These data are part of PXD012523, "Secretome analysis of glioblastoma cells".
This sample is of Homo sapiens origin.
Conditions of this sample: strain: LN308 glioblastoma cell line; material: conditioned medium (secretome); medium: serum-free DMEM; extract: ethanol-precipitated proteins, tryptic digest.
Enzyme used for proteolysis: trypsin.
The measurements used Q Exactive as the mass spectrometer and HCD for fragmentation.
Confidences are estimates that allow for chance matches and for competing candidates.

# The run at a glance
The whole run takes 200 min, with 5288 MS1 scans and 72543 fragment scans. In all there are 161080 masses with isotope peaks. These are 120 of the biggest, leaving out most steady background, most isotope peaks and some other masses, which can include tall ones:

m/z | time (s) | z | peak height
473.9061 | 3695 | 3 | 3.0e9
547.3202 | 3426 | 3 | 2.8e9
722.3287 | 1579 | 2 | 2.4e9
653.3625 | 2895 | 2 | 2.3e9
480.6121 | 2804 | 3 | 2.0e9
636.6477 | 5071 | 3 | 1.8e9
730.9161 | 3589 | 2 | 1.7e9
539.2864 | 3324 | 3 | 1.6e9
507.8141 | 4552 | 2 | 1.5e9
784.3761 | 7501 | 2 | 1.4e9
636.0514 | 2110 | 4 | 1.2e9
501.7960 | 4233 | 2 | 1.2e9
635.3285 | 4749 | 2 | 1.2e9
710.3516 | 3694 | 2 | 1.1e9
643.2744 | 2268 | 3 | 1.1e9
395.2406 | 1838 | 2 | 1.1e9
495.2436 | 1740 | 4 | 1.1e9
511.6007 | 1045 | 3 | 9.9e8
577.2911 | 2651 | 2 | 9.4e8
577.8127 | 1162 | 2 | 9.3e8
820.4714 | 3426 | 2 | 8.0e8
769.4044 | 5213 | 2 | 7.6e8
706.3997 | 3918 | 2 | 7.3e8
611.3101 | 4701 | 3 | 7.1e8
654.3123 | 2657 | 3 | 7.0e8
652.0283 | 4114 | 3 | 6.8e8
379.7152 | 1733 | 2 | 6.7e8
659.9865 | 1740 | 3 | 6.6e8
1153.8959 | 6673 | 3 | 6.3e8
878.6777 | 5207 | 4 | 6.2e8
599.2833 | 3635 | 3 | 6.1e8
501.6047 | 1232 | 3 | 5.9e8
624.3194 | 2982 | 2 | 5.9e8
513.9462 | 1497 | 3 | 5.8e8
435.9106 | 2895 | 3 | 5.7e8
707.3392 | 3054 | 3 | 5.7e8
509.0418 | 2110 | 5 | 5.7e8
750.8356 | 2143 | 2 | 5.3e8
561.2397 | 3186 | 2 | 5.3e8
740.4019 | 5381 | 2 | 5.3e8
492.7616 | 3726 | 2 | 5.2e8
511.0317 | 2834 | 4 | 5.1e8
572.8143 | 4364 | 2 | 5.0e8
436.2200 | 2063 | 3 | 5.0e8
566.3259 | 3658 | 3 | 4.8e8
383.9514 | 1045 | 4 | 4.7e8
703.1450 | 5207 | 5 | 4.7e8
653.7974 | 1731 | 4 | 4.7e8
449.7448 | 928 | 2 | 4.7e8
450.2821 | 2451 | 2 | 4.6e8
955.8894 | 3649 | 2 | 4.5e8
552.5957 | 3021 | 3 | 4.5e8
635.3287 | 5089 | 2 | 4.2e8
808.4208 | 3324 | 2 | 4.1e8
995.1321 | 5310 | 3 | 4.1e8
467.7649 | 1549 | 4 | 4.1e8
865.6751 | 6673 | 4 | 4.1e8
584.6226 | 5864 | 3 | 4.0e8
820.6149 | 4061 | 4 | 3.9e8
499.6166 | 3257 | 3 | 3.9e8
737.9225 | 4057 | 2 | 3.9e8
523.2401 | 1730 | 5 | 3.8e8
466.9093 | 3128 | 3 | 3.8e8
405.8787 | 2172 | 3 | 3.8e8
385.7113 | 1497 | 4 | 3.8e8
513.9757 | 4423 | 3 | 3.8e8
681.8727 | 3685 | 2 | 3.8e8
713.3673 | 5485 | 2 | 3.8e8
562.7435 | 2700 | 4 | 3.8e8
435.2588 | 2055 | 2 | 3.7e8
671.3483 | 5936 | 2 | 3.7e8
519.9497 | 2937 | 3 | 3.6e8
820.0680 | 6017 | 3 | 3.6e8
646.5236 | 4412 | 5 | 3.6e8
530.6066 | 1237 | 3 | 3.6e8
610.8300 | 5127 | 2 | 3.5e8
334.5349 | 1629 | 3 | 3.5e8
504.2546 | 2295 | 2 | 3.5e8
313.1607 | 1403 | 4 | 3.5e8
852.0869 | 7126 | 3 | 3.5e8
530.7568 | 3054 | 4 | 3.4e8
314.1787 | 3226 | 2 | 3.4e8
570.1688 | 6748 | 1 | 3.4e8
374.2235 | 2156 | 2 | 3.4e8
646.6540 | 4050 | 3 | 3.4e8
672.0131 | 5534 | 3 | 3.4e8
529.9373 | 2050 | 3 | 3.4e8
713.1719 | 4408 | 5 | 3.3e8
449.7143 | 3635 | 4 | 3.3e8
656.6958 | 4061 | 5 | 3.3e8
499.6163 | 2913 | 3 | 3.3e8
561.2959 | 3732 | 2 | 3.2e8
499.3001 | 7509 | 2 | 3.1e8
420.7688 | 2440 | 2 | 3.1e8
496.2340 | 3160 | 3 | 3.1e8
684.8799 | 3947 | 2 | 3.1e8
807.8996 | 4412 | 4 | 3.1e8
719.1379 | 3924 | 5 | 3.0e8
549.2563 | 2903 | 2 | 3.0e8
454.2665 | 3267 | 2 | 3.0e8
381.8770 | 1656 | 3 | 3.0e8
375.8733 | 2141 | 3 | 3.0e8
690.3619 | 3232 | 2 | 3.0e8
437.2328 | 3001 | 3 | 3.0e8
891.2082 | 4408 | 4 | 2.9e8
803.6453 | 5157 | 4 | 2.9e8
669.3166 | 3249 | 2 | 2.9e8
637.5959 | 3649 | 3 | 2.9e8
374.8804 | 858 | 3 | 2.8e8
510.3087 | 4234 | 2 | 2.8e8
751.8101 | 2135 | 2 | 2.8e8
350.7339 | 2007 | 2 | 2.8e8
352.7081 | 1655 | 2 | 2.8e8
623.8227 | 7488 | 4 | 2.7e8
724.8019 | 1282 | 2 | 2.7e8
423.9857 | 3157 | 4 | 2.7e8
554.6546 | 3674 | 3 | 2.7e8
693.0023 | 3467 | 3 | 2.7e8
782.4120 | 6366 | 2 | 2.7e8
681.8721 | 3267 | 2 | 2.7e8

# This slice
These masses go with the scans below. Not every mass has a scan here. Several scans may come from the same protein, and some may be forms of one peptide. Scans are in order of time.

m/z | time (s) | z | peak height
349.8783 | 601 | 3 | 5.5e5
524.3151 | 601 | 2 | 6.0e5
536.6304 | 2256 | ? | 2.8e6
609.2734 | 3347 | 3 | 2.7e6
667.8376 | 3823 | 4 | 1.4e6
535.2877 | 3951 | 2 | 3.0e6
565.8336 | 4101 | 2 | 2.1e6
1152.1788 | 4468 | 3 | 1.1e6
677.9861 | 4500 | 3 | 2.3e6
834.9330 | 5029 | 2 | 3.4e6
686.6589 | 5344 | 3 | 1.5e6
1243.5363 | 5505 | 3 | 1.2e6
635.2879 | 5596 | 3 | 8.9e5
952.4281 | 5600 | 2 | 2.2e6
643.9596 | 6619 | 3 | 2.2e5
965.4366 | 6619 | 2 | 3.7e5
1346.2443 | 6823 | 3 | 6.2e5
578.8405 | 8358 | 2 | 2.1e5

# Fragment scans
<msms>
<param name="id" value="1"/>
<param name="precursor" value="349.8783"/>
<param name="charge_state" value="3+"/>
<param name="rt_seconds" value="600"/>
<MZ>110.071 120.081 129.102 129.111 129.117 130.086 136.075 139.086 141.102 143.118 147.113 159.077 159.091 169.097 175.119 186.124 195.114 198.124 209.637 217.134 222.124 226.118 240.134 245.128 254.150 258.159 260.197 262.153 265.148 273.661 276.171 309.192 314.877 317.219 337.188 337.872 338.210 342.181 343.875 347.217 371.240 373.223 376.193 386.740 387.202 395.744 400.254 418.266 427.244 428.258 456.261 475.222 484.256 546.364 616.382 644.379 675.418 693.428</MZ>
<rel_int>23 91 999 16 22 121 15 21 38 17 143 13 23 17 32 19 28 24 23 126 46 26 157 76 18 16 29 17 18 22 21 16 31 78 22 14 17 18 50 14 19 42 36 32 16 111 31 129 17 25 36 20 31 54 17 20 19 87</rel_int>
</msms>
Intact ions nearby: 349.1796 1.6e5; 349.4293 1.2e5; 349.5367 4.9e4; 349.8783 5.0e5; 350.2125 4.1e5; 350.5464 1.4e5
Peptide candidates:
1) EKPFKTGLK (very strong)
From: Asparagine--tRNA ligase, cytoplasmic (NARS1, O43776)
Interpreted peaks: 147.113 -> y1 | 260.197 -> y2 | 317.219 -> y3 | 418.266 -> y4 | 209.637 -> y4++ | 546.364 -> y5 | 693.428 -> y6 | 347.217 -> y6++ | 395.744 -> y7++ | 129.102 -> y1-H2O | 130.086 -> y1-NH3 | 400.254 -> y4-H2O | 675.418 -> y6-H2O | 338.210 -> y6-H2O++ | 386.740 -> y7-H2O++ | 240.134 -> b2-H2O | 337.188 -> b3-H2O | 169.097 -> b3-H2O++ | 484.256 -> b4-H2O | 343.875 -> precursor-H2O+++ | 373.223 -> KPF internal | 644.379 -> PFKTGL internal | 120.081 -> imm F

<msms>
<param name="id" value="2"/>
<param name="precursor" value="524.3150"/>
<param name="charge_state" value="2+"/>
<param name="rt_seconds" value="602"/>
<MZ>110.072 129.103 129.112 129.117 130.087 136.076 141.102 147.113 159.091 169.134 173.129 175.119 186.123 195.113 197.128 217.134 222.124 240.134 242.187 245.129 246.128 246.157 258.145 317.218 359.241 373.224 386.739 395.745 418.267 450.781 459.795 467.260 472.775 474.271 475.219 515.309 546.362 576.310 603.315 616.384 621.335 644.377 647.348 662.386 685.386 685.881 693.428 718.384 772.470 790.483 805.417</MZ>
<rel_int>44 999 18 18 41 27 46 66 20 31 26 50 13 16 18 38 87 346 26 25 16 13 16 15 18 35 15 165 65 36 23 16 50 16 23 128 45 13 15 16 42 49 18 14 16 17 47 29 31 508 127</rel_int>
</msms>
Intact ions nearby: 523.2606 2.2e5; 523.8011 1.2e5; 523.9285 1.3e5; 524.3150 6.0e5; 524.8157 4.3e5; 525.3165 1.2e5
Same neutral mass as scan 1, in a different charge state and at about the same time. The peaks in common include that scan's y1, y3, y4, y5, y6 and y7++.
Peptide candidates:
1) EKPFKTGLK (very strong)
From: Asparagine--tRNA ligase, cytoplasmic (NARS1, O43776)
Interpreted peaks: 147.113 -> y1 | 317.218 -> y3 | 418.267 -> y4 | 546.362 -> y5 | 693.428 -> y6 | 790.483 -> y7 | 395.745 -> y7++ | 459.795 -> y8++ | 258.145 -> b2 | 129.103 -> y1-H2O | 130.087 -> y1-NH3 | 242.187 -> y2-H2O | 772.470 -> y7-H2O | 386.739 -> y7-H2O++ | 240.134 -> b2-H2O | 515.309 -> precursor-H2O++ | 217.134 -> PF-CO internal | 245.129 -> PF internal | 373.224 -> KPF internal | 474.271 -> PFKT internal | 644.377 -> PFKTGL internal

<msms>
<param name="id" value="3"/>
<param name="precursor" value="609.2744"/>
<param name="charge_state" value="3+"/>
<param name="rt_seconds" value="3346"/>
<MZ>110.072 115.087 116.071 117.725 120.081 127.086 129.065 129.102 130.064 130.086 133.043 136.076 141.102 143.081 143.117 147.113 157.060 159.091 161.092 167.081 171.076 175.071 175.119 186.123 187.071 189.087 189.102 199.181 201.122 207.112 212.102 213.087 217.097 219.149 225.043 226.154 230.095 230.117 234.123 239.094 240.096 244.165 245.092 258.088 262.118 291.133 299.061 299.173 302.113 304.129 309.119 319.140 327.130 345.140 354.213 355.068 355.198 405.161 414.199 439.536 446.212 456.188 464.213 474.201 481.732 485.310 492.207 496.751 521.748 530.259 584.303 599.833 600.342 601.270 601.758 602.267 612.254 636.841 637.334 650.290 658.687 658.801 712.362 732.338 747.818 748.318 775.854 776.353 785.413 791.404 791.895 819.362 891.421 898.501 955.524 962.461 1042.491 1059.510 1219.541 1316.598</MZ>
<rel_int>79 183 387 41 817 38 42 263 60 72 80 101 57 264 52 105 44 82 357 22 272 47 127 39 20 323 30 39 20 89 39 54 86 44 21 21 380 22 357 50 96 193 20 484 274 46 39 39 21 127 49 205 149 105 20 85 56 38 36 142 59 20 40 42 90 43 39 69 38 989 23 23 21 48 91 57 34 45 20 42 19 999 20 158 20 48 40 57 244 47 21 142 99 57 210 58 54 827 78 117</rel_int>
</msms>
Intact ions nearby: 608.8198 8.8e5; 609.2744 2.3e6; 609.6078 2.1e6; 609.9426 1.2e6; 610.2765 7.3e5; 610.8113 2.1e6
Peptide candidates:
1) STSSFPC[Carbamidomethyl]PAGH[Carbamidomethyl]FNGFR (moderate)
From: Galectin-3-binding protein (LGALS3BP, Q08380), if the peptide is right
Interpreted peaks: 175.119 -> y1 | 891.421 -> y7 | 446.212 -> y7++ | 962.461 -> y8 | 481.732 -> y8++ | 1059.510 -> y9 | 530.259 -> y9++ | 1219.541 -> y10 | 1316.598 -> y11 | 658.801 -> y11++ | 732.338 -> y12++ | 775.854 -> y13++ | 819.362 -> y14++ | 189.087 -> b2 | 1042.491 -> y9-NH3 | 521.748 -> y9-NH3++ | 601.758 -> y10-NH3++ | 650.290 -> y11-NH3++ | 171.076 -> b2-H2O | 345.140 -> b4-H2O | 492.207 -> b5-H2O | 161.092 -> a2 | 129.065 -> AG internal | 157.060 -> SS-H2O internal | 175.071 -> SS internal | 234.123 -> FN-CO internal | 262.118 -> FN internal | 319.140 -> FNG internal | 405.161 -> FPC[Carbamidomethyl] internal | 110.072 -> imm H | 120.081 -> imm F | 133.043 -> imm C(cam) | 776.353 -> y13++ 13C

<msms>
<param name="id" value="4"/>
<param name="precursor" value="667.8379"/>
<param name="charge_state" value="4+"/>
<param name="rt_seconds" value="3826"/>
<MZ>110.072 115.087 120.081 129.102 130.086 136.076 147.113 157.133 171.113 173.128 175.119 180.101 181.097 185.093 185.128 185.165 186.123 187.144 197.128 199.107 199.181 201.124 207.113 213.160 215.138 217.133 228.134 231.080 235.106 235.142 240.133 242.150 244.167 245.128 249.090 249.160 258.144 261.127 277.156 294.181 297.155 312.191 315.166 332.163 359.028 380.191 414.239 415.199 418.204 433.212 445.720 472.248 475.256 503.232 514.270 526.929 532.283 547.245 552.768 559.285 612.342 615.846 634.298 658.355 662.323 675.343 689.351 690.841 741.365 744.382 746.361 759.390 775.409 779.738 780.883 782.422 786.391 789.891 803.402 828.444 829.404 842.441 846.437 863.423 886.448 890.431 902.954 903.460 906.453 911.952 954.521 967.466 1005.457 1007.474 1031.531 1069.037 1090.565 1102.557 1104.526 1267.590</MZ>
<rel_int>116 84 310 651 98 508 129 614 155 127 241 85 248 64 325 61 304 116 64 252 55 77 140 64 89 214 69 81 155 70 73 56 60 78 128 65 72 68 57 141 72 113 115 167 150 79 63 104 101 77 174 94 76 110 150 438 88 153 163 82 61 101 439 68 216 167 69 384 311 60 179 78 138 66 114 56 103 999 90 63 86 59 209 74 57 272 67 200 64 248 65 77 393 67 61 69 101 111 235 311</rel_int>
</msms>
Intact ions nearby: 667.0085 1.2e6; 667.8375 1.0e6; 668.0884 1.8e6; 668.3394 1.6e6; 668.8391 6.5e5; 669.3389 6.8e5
Peptide candidates:
1) ALM[Oxidation]TVGKEPFPTIYVDSQKENER (very strong)
From: Asparagine--tRNA ligase, cytoplasmic (NARS1, O43776)
Interpreted peaks: 175.119 -> y1 | 418.204 -> y3 | 547.245 -> y4 | 675.343 -> y5 | 803.402 -> y6 | 890.431 -> y7 | 445.720 -> y7++ | 1005.457 -> y8 | 503.232 -> y8++ | 1104.526 -> y9 | 552.768 -> y9++ | 1267.590 -> y10 | 634.298 -> y10++ | 690.841 -> y11++ | 741.365 -> y12++ | 789.891 -> y13++ | 526.929 -> y13+++ | 863.423 -> y14++ | 911.952 -> y15++ | 1069.037 -> y18++ | 185.128 -> b2 | 332.163 -> b3 | 433.212 -> b4 | 532.283 -> b5 | 846.437 -> b8 | 472.248 -> b9++ | 1090.565 -> b10 | 780.883 -> y13-H2O++ | 902.954 -> y15-H2O++ | 967.466 -> y16-H2O++ | 415.199 -> b4-H2O | 514.270 -> b5-H2O | 829.404 -> b8-NH3 | 157.133 -> a2 | 171.113 -> PT-CO internal | 173.128 -> TV-CO internal | 181.097 -> PT-H2O internal | 186.123 -> GK internal | 187.144 -> TI-CO internal | 197.128 -> TI-H2O internal | 199.107 -> PT internal | 201.124 -> TV internal | 215.138 -> TI internal | 217.133 -> PF-CO internal | 231.080 -> M[Oxidation]T-H2O internal | 240.133 -> KE-H2O internal | 245.128 -> PF internal | 249.090 -> M[Oxidation]T internal | 249.160 -> IY-CO internal | 258.144 -> KE internal | 261.127 -> LM[Oxidation] internal | 277.156 -> IY internal | 294.181 -> PTI-H2O internal | 297.155 -> GKE-H2O internal | 312.191 -> PTI internal | 315.166 -> GKE internal | 475.256 -> PTIY internal | 689.351 -> PTIYVD internal | 120.081 -> imm F | 136.076 -> imm Y
Apparently also in the isolation window: AYAQQLTEWAR, 2+, precursor 668.84. Ions: 235.106 -> b2 | 662.323 -> y5 | 775.409 -> y6 | 1031.531 -> y8 | 1102.557 -> y9

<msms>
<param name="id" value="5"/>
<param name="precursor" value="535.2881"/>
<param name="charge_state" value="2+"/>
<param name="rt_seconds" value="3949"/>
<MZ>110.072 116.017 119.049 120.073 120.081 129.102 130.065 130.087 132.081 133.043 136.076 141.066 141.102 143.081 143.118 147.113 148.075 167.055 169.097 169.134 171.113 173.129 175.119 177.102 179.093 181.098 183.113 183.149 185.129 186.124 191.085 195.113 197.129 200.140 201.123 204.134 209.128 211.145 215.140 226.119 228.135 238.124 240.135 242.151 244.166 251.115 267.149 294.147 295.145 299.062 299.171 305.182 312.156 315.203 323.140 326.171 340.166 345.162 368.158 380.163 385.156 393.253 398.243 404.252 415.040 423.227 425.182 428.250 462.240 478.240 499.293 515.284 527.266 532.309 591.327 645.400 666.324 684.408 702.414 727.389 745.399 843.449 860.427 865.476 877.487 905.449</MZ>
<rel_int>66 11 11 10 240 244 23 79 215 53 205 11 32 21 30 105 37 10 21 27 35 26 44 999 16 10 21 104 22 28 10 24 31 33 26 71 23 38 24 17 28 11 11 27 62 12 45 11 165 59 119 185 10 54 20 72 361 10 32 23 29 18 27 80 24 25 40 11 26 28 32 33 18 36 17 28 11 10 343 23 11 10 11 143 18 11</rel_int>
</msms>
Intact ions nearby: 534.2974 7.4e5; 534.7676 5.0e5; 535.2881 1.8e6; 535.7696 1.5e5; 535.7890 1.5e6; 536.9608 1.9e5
Peptide candidates:
1) [Carbamidomethyl]-FYGLQVTGK (strong)
From: Matrix metalloproteinase-14 (MMP14, P50281)
Interpreted peaks: 147.113 -> y1 | 204.134 -> y2 | 305.182 -> y3 | 404.252 -> y4 | 532.309 -> y5 | 702.414 -> y7 | 865.476 -> y8 | 368.158 -> b2 | 425.182 -> b3 | 666.324 -> b5 | 129.102 -> y1-H2O | 130.087 -> y1-NH3 | 186.124 -> y2-H2O | 515.284 -> y5-NH3 | 684.408 -> y7-H2O | 905.449 -> b8-H2O | 177.102 -> a1 | 340.166 -> a2 | 143.118 -> GL-CO internal | 171.113 -> GL internal | 173.129 -> VT-CO internal | 183.113 -> VT-H2O internal | 200.140 -> QV-CO internal | 201.123 -> VT internal | 228.135 -> QV internal | 242.151 -> LQ internal | 299.171 -> GLQ internal | 120.081 -> imm F | 136.076 -> imm Y

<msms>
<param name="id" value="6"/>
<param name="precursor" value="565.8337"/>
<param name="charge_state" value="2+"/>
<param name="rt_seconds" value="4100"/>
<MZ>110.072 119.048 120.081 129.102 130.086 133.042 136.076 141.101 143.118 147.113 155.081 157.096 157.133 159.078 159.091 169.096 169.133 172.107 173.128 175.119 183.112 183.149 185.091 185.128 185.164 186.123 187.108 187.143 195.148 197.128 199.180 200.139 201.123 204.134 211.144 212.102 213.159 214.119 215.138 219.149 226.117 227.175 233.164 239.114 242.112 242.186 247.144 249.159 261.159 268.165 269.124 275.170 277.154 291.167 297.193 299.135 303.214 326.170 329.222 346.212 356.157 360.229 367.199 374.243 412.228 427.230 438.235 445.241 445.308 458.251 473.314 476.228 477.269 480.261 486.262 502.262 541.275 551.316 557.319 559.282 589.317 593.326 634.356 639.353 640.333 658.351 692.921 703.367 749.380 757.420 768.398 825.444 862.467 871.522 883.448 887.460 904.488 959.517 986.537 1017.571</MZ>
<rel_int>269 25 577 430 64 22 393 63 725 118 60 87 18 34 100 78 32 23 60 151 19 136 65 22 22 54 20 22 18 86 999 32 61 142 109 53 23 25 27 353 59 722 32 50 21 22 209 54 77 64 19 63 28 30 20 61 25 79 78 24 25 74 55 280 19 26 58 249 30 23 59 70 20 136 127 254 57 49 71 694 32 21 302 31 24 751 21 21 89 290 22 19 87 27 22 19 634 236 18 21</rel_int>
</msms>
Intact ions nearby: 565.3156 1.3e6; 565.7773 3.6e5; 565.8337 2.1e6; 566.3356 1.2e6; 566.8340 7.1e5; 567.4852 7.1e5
Peptide candidates:
1) IIFVVGGPGSGK (very strong)
From: Adenylate kinase isoenzyme 1 (AK1, P00568)
Interpreted peaks: 147.113 -> y1 | 204.134 -> y2 | 291.167 -> y3 | 445.241 -> y5 | 502.262 -> y6 | 559.282 -> y7 | 658.351 -> y8 | 757.420 -> y9 | 904.488 -> y10 | 1017.571 -> y11 | 227.175 -> b2 | 374.243 -> b3 | 473.314 -> b4 | 129.102 -> y1-H2O | 130.086 -> y1-NH3 | 186.123 -> y2-H2O | 187.108 -> y2-NH3 | 427.230 -> y5-H2O | 541.275 -> y7-H2O | 887.460 -> y10-NH3 | 199.180 -> a2 | 557.319 -> precursor-NH3++ | 155.081 -> GP internal | 157.096 -> VG internal | 212.102 -> GGP internal | 214.119 -> VGG internal | 219.149 -> FV-CO internal | 233.164 -> IF-CO internal | 242.112 -> PGS internal | 247.144 -> FV internal | 261.159 -> IF internal | 269.124 -> GGPG internal | 299.135 -> GPGS internal | 346.212 -> FVV internal | 360.229 -> IFV internal | 120.081 -> imm F

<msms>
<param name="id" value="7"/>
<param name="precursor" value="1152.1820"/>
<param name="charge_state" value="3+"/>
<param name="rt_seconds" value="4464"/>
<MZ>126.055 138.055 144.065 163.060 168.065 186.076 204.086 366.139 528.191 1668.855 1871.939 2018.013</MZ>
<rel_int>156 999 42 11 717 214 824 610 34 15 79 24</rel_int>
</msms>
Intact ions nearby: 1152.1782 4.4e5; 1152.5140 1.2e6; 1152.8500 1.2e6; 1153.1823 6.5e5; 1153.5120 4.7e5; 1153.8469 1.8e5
Peptide candidates: no peptide assigned

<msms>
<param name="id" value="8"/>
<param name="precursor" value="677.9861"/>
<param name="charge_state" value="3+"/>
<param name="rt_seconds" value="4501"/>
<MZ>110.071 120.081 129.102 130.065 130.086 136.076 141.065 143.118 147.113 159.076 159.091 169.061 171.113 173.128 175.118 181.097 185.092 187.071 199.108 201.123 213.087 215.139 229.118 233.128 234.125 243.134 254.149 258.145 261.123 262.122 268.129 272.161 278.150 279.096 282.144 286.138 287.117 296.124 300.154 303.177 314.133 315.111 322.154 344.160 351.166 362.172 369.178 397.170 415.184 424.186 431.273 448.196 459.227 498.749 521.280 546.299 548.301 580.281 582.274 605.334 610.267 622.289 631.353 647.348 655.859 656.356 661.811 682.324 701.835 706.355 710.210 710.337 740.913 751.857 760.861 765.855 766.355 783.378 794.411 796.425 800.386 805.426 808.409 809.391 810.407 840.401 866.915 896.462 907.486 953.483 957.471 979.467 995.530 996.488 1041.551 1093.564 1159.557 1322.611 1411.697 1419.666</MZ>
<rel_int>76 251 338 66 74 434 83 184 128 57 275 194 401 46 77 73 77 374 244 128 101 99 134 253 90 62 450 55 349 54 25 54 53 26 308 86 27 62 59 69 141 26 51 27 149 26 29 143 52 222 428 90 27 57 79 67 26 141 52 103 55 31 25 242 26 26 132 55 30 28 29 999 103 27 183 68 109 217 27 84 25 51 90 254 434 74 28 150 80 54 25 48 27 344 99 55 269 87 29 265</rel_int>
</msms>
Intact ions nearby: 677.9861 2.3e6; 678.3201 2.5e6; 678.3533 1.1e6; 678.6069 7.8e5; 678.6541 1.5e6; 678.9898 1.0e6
Peptide candidates:
1) EGIDPTPYYWYTDQRK (very strong)
From: Asparagine--tRNA ligase, cytoplasmic (NARS1, O43776)
Interpreted peaks: 147.113 -> y1 | 431.273 -> y3 | 546.299 -> y4 | 647.348 -> y5 | 810.407 -> y6 | 996.488 -> y7 | 498.749 -> y7++ | 1159.557 -> y8 | 580.281 -> y8++ | 1322.611 -> y9 | 661.811 -> y9++ | 1419.666 -> y10 | 760.861 -> y11++ | 809.391 -> y12++ | 866.915 -> y13++ | 187.071 -> b2 | 300.154 -> b3 | 415.184 -> b4 | 710.337 -> b7 | 129.102 -> y1-H2O | 130.086 -> y1-NH3 | 979.467 -> y7-NH3 | 701.835 -> y10-NH3++ | 751.857 -> y11-H2O++ | 800.386 -> y12-H2O++ | 169.061 -> b2-H2O | 282.144 -> b3-H2O | 397.170 -> b4-H2O | 159.076 -> a2 | 272.161 -> a3 | 143.118 -> GI-CO internal | 171.113 -> GI internal | 181.097 -> PT-H2O internal | 185.092 -> DP-CO internal | 199.108 -> PT internal | 201.123 -> ID-CO internal | 213.087 -> DP internal | 229.118 -> ID internal | 233.128 -> PY-CO internal | 261.123 -> PY internal | 286.138 -> GID internal | 296.124 -> DPT-H2O internal | 314.133 -> DPT internal | 344.160 -> TPY-H2O internal | 362.172 -> TPY internal | 424.186 -> PYY internal | 459.227 -> PTPY internal | 610.267 -> PYYW internal | 622.289 -> PTPYY internal | 136.076 -> imm Y | 159.091 -> imm W

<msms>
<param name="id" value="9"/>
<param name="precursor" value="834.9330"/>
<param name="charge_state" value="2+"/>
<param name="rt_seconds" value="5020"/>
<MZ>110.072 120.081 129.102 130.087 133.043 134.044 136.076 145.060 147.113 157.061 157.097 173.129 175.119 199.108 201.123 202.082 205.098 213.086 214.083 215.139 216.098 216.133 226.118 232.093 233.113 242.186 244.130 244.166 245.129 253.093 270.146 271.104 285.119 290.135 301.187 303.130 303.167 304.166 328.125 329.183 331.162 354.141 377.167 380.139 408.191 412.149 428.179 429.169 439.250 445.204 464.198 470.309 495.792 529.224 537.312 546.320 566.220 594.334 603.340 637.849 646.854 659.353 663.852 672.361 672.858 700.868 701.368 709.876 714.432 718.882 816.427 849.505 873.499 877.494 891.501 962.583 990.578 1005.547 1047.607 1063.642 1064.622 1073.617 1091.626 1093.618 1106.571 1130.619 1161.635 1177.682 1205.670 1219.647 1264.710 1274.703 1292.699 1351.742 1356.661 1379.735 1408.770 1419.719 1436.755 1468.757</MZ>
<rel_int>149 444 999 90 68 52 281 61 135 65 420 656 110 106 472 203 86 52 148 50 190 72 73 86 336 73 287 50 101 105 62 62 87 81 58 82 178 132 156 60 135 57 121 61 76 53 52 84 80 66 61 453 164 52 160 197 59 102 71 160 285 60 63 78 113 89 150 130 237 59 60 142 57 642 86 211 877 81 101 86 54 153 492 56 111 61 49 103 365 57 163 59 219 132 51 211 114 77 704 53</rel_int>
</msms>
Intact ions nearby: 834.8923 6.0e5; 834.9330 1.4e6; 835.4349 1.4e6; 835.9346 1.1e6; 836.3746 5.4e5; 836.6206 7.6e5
Peptide candidates:
1) TVIRPFYLTNSSGVD (very strong)
From: Galectin-3-binding protein (LGALS3BP, Q08380)
Interpreted peaks: 134.044 -> y1 | 233.113 -> y2 | 290.135 -> y3 | 377.167 -> y4 | 464.198 -> y5 | 1468.757 -> y13 | 201.123 -> b2 | 470.309 -> b4 | 714.432 -> b6 | 877.494 -> b7 | 439.250 -> b7++ | 990.578 -> b8 | 495.792 -> b8++ | 1091.626 -> b9 | 546.320 -> b9++ | 1205.670 -> b10 | 603.340 -> b10++ | 1292.699 -> b11 | 646.854 -> b11++ | 1379.735 -> b12 | 1436.755 -> b13 | 718.882 -> b13++ | 1073.617 -> b9-H2O | 537.312 -> b9-H2O++ | 594.334 -> b10-H2O++ | 637.849 -> b11-H2O++ | 1419.719 -> b13-NH3 | 709.876 -> b13-H2O++ | 173.129 -> a2 | 849.505 -> a7 | 962.583 -> a8 | 1264.710 -> a11 | 1351.742 -> a12 | 129.102 -> GV-CO internal | 145.060 -> SG internal | 157.097 -> GV internal | 202.082 -> NS internal | 214.083 -> SSG-H2O internal | 215.139 -> LT internal | 216.098 -> TN internal | 226.118 -> SGV-H2O internal | 232.093 -> SSG internal | 244.130 -> SGV internal | 245.129 -> PF internal | 285.119 -> TNS-H2O internal | 303.130 -> TNS internal | 329.183 -> LTN internal | 331.162 -> SSGV internal | 408.191 -> PFY internal | 120.081 -> imm F | 136.076 -> imm Y

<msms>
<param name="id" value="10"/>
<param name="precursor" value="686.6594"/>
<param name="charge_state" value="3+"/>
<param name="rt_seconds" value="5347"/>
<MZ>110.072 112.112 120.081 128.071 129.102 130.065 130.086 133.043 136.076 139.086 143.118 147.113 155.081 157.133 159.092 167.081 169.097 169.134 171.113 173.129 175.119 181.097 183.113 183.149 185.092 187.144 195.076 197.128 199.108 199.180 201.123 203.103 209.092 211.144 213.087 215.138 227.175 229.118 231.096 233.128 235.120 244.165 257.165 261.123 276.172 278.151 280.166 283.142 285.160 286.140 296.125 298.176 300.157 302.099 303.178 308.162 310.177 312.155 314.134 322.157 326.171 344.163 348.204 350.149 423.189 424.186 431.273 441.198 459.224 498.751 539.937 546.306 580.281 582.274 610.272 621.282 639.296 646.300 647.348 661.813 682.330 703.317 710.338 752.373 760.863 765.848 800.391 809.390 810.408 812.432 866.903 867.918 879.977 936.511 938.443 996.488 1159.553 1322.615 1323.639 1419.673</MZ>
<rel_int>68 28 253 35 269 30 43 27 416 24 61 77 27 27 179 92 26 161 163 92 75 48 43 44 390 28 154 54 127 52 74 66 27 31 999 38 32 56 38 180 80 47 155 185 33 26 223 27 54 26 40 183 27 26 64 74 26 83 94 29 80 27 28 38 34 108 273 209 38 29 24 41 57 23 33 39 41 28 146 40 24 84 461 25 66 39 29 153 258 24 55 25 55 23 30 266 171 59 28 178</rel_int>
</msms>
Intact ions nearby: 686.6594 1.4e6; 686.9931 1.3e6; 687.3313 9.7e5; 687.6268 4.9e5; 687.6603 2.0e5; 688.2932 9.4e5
Relative to scan 8, this peptide measures about 26.02 Da heavier. Shared peaks include that scan's y8, y8++, y9, y9++, y10, y11++, y12++ and y13++. Shifted by that mass: that scan's b2 to 213.087, b3 to 326.171, b4 to 441.198.
Peptide candidates:
1) [Delta:H(2)C(2)]-EGIDPTPYYWYTDQRK (strong)
From: Asparagine--tRNA ligase, cytoplasmic (NARS1, O43776)
Interpreted peaks: 147.113 -> y1 | 431.273 -> y3 | 647.348 -> y5 | 810.408 -> y6 | 996.488 -> y7 | 498.751 -> y7++ | 1159.553 -> y8 | 580.281 -> y8++ | 1322.615 -> y9 | 661.813 -> y9++ | 1419.673 -> y10 | 710.338 -> y10++ | 760.863 -> y11++ | 809.390 -> y12++ | 866.903 -> y13++ | 213.087 -> b2 | 326.171 -> b3 | 441.198 -> b4 | 639.296 -> b6 | 129.102 -> y1-H2O | 130.086 -> y1-NH3 | 800.391 -> y12-H2O++ | 195.076 -> b2-H2O | 308.162 -> b3-H2O | 423.189 -> b4-H2O | 621.282 -> b6-H2O | 128.071 -> a1 | 185.092 -> a2 | 298.176 -> a3 | 143.118 -> GI-CO internal | 171.113 -> GI internal | 181.097 -> PT-H2O internal | 199.108 -> PT internal | 201.123 -> ID-CO internal | 229.118 -> ID internal | 233.128 -> PY-CO internal | 261.123 -> PY internal | 286.140 -> GID internal | 296.125 -> DPT-H2O internal | 314.134 -> DPT internal | 322.157 -> YW-CO internal | 350.149 -> YW internal | 424.186 -> PYY internal | 459.224 -> PTPY internal | 136.076 -> imm Y | 159.092 -> imm W

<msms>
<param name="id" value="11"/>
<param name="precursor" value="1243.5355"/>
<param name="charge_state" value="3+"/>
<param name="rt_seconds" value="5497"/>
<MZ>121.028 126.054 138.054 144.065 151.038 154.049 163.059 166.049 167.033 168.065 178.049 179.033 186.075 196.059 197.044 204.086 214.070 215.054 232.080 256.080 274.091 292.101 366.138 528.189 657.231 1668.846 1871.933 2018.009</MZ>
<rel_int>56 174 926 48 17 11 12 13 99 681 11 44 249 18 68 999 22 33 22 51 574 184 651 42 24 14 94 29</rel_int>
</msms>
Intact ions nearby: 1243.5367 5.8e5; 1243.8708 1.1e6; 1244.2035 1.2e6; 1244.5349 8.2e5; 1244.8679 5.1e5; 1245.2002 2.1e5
Peptide candidates: none found

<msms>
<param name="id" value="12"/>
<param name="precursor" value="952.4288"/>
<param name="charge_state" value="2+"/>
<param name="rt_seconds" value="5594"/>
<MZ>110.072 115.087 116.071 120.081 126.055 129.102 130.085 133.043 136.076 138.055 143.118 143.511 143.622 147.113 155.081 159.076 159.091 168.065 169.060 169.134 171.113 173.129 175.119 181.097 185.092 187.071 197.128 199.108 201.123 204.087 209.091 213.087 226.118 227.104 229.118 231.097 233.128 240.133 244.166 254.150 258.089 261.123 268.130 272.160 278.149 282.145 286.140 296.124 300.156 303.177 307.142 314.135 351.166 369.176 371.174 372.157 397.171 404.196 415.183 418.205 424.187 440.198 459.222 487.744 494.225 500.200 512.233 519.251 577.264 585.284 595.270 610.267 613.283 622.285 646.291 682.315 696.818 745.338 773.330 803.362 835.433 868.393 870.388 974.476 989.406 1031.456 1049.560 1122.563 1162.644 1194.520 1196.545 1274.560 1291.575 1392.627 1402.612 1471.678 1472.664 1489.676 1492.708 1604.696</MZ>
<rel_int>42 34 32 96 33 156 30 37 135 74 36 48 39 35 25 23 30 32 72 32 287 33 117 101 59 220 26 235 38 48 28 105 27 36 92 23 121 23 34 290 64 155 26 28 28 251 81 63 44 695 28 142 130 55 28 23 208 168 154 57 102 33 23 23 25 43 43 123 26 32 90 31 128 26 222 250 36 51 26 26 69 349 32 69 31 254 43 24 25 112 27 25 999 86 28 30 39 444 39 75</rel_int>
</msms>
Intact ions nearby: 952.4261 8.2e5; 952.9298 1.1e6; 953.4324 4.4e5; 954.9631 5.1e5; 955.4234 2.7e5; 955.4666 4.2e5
Against scan 8, the neutral mass is about 128.09 Da lighter. The peaks in common include scan 8's b2, b3 and b4. Moved by the same mass: scan 8's y3 to 303.177 (y2 here), y4 to 418.205 (y3 here), y5 to 519.251 (y4 here), y6 to 682.315 (y5 here), y7 to 868.393 (y6 here).
Peptide candidates:
1) EGIDPTPYYWYTDQR (very strong)
From: Asparagine--tRNA ligase, cytoplasmic (NARS1, O43776)
Interpreted peaks: 175.119 -> y1 | 303.177 -> y2 | 418.205 -> y3 | 519.251 -> y4 | 682.315 -> y5 | 868.393 -> y6 | 1031.456 -> y7 | 1194.520 -> y8 | 1291.575 -> y9 | 646.291 -> y9++ | 1392.627 -> y10 | 696.818 -> y10++ | 1489.676 -> y11 | 745.338 -> y11++ | 1604.696 -> y12 | 187.071 -> b2 | 300.156 -> b3 | 415.183 -> b4 | 512.233 -> b5 | 613.283 -> b6 | 169.060 -> b2-H2O | 282.145 -> b3-H2O | 397.171 -> b4-H2O | 494.225 -> b5-H2O | 595.270 -> b6-H2O | 159.076 -> a2 | 272.160 -> a3 | 585.284 -> a6 | 143.118 -> GI-CO internal | 171.113 -> GI internal | 181.097 -> PT-H2O internal | 185.092 -> DP-CO internal | 199.108 -> PT internal | 201.123 -> ID-CO internal | 213.087 -> DP internal | 229.118 -> ID internal | 233.128 -> PY-CO internal | 261.123 -> PY internal | 286.140 -> GID internal | 296.124 -> DPT-H2O internal | 314.135 -> DPT internal | 424.187 -> PYY internal | 459.222 -> PTPY internal | 610.267 -> PYYW internal | 622.285 -> PTPYY internal | 773.330 -> PYYWY internal | 136.076 -> imm Y | 159.091 -> imm W

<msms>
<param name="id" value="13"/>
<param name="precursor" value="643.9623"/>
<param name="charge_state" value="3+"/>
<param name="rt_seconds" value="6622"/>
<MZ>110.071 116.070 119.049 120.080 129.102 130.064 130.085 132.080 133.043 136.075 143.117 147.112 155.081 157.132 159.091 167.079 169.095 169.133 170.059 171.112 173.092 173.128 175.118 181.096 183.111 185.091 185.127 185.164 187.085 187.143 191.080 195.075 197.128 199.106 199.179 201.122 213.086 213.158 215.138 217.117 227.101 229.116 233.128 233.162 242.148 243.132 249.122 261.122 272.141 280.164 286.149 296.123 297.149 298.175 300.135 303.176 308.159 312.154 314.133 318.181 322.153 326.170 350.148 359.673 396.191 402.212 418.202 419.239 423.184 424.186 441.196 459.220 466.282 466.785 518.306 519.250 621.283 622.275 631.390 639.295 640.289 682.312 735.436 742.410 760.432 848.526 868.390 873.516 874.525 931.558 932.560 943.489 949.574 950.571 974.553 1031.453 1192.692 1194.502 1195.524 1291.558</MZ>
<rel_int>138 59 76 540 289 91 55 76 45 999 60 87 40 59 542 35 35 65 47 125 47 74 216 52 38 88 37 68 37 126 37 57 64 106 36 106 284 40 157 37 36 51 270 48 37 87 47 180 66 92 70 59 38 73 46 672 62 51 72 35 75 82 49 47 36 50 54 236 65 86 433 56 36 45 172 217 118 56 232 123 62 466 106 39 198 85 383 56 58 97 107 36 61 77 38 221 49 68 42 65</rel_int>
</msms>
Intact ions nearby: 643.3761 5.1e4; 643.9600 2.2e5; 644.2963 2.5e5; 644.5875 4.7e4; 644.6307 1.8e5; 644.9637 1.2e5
Against scan 12, this peptide measures about 26.02 Da heavier. Shared peaks include that scan's y1, y2, y3, y4, y5, y6, y7 and y9. Moved by the same mass: that scan's b3 to 326.170, b4 to 441.196, b6 to 639.295.
Peptide candidates:
1) [Delta:H(2)C(2)]-EGIDPTPYYWYTDQR (strong)
From: Asparagine--tRNA ligase, cytoplasmic (NARS1, O43776)
Interpreted peaks: 175.118 -> y1 | 303.176 -> y2 | 418.202 -> y3 | 519.250 -> y4 | 682.312 -> y5 | 868.390 -> y6 | 1031.453 -> y7 | 1291.558 -> y9 | 213.086 -> b2 | 326.170 -> b3 | 441.196 -> b4 | 639.295 -> b6 | 286.149 -> y2-NH3 | 195.075 -> b2-H2O | 308.159 -> b3-H2O | 423.184 -> b4-H2O | 621.283 -> b6-H2O | 185.091 -> a2 | 298.175 -> a3 | 143.117 -> GI-CO internal | 171.112 -> GI internal | 181.096 -> PT-H2O internal | 199.106 -> PT internal | 201.122 -> ID-CO internal | 229.116 -> ID internal | 233.128 -> PY-CO internal | 261.122 -> PY internal | 296.123 -> DPT-H2O internal | 314.133 -> DPT internal | 322.153 -> YW-CO internal | 350.148 -> YW internal | 424.186 -> PYY internal | 459.220 -> PTPY internal | 136.075 -> imm Y | 159.091 -> imm W

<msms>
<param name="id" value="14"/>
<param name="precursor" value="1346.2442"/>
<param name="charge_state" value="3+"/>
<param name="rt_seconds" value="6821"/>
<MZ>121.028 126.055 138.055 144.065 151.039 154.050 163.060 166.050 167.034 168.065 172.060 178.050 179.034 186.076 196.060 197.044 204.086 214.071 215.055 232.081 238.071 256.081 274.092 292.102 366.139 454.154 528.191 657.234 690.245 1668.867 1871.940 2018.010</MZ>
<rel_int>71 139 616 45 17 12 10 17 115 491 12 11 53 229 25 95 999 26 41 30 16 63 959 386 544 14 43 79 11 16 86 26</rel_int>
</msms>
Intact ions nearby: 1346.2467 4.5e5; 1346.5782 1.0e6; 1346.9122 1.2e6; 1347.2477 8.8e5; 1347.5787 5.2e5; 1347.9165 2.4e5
Peptide candidates: unassigned

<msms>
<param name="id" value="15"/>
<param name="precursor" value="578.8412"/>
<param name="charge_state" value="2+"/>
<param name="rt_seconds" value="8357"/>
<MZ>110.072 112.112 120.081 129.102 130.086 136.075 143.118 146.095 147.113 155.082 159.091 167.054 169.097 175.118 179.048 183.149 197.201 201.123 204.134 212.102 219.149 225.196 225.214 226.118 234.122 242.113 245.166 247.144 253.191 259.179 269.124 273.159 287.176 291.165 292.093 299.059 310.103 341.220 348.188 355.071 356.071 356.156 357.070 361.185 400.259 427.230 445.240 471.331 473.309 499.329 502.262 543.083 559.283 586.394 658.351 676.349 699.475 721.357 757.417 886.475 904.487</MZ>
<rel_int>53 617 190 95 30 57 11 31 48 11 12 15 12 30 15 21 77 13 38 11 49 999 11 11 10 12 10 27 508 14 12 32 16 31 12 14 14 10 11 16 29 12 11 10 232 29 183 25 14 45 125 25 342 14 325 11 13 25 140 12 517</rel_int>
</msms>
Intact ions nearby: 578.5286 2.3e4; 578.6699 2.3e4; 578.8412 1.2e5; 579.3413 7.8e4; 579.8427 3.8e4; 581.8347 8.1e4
Against scan 6, the neutral mass is about 26.01 Da heavier. Shared peaks include scan 6's y2, y3, y5, y6, y7, y8, y9 and y10. Moved by the same mass: scan 6's b2 to 253.191, b3 to 400.259, b4 to 499.329.
Peptide candidates:
1) [Delta:H(2)C(2)]-IIFVVGGPGSGK (moderate)
From: Adenylate kinase isoenzyme 1 (AK1, P00568), if the peptide is right
Interpreted peaks: 147.113 -> y1 | 204.134 -> y2 | 291.165 -> y3 | 348.188 -> y4 | 445.240 -> y5 | 502.262 -> y6 | 559.283 -> y7 | 658.351 -> y8 | 757.417 -> y9 | 904.487 -> y10 | 253.191 -> b2 | 400.259 -> b3 | 499.329 -> b4 | 129.102 -> y1-H2O | 130.086 -> y1-NH3 | 273.159 -> y3-H2O | 427.230 -> y5-H2O | 886.475 -> y10-H2O | 112.112 -> a1 | 225.196 -> a2 | 471.331 -> a4 | 155.082 -> GP internal | 212.102 -> GGP internal | 219.149 -> FV-CO internal | 242.113 -> PGS internal | 247.144 -> FV internal | 269.124 -> GGPG internal | 120.081 -> imm F

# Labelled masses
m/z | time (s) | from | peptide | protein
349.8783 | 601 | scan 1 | EKPFKTGLK | NARS1
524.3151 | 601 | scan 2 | EKPFKTGLK | NARS1
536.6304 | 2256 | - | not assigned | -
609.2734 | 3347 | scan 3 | STSSFPC[Carbamidomethyl]PAGH[Carbamidomethyl]FNGFR (uncertain) | LGALS3BP, if the peptide is right
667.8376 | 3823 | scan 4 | ALM[Oxidation]TVGKEPFPTIYVDSQKENER | NARS1
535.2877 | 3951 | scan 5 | [Carbamidomethyl]-FYGLQVTGK | MMP14
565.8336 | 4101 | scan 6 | IIFVVGGPGSGK | AK1
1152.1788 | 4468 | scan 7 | not assigned | -
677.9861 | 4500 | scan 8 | EGIDPTPYYWYTDQRK | NARS1
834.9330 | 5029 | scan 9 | TVIRPFYLTNSSGVD | LGALS3BP
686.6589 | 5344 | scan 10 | [Delta:H(2)C(2)]-EGIDPTPYYWYTDQRK | NARS1
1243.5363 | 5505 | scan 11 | not assigned | -
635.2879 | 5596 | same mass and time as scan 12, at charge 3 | EGIDPTPYYWYTDQR | NARS1
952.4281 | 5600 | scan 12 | EGIDPTPYYWYTDQR | NARS1
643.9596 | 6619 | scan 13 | [Delta:H(2)C(2)]-EGIDPTPYYWYTDQR | NARS1
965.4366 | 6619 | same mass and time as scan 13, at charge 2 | [Delta:H(2)C(2)]-EGIDPTPYYWYTDQR | NARS1
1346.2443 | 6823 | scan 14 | not assigned | -
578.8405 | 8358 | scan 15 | [Delta:H(2)C(2)]-IIFVVGGPGSGK (uncertain) | AK1, if the peptide is right

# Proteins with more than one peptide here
- Scans 1, 2, 4, 8, 10, 12 and 13: 4 peptides of Asparagine--tRNA ligase, cytoplasmic (NARS1, O43776). These scans cover residues 23-54 and 492-507 of its 548 residues.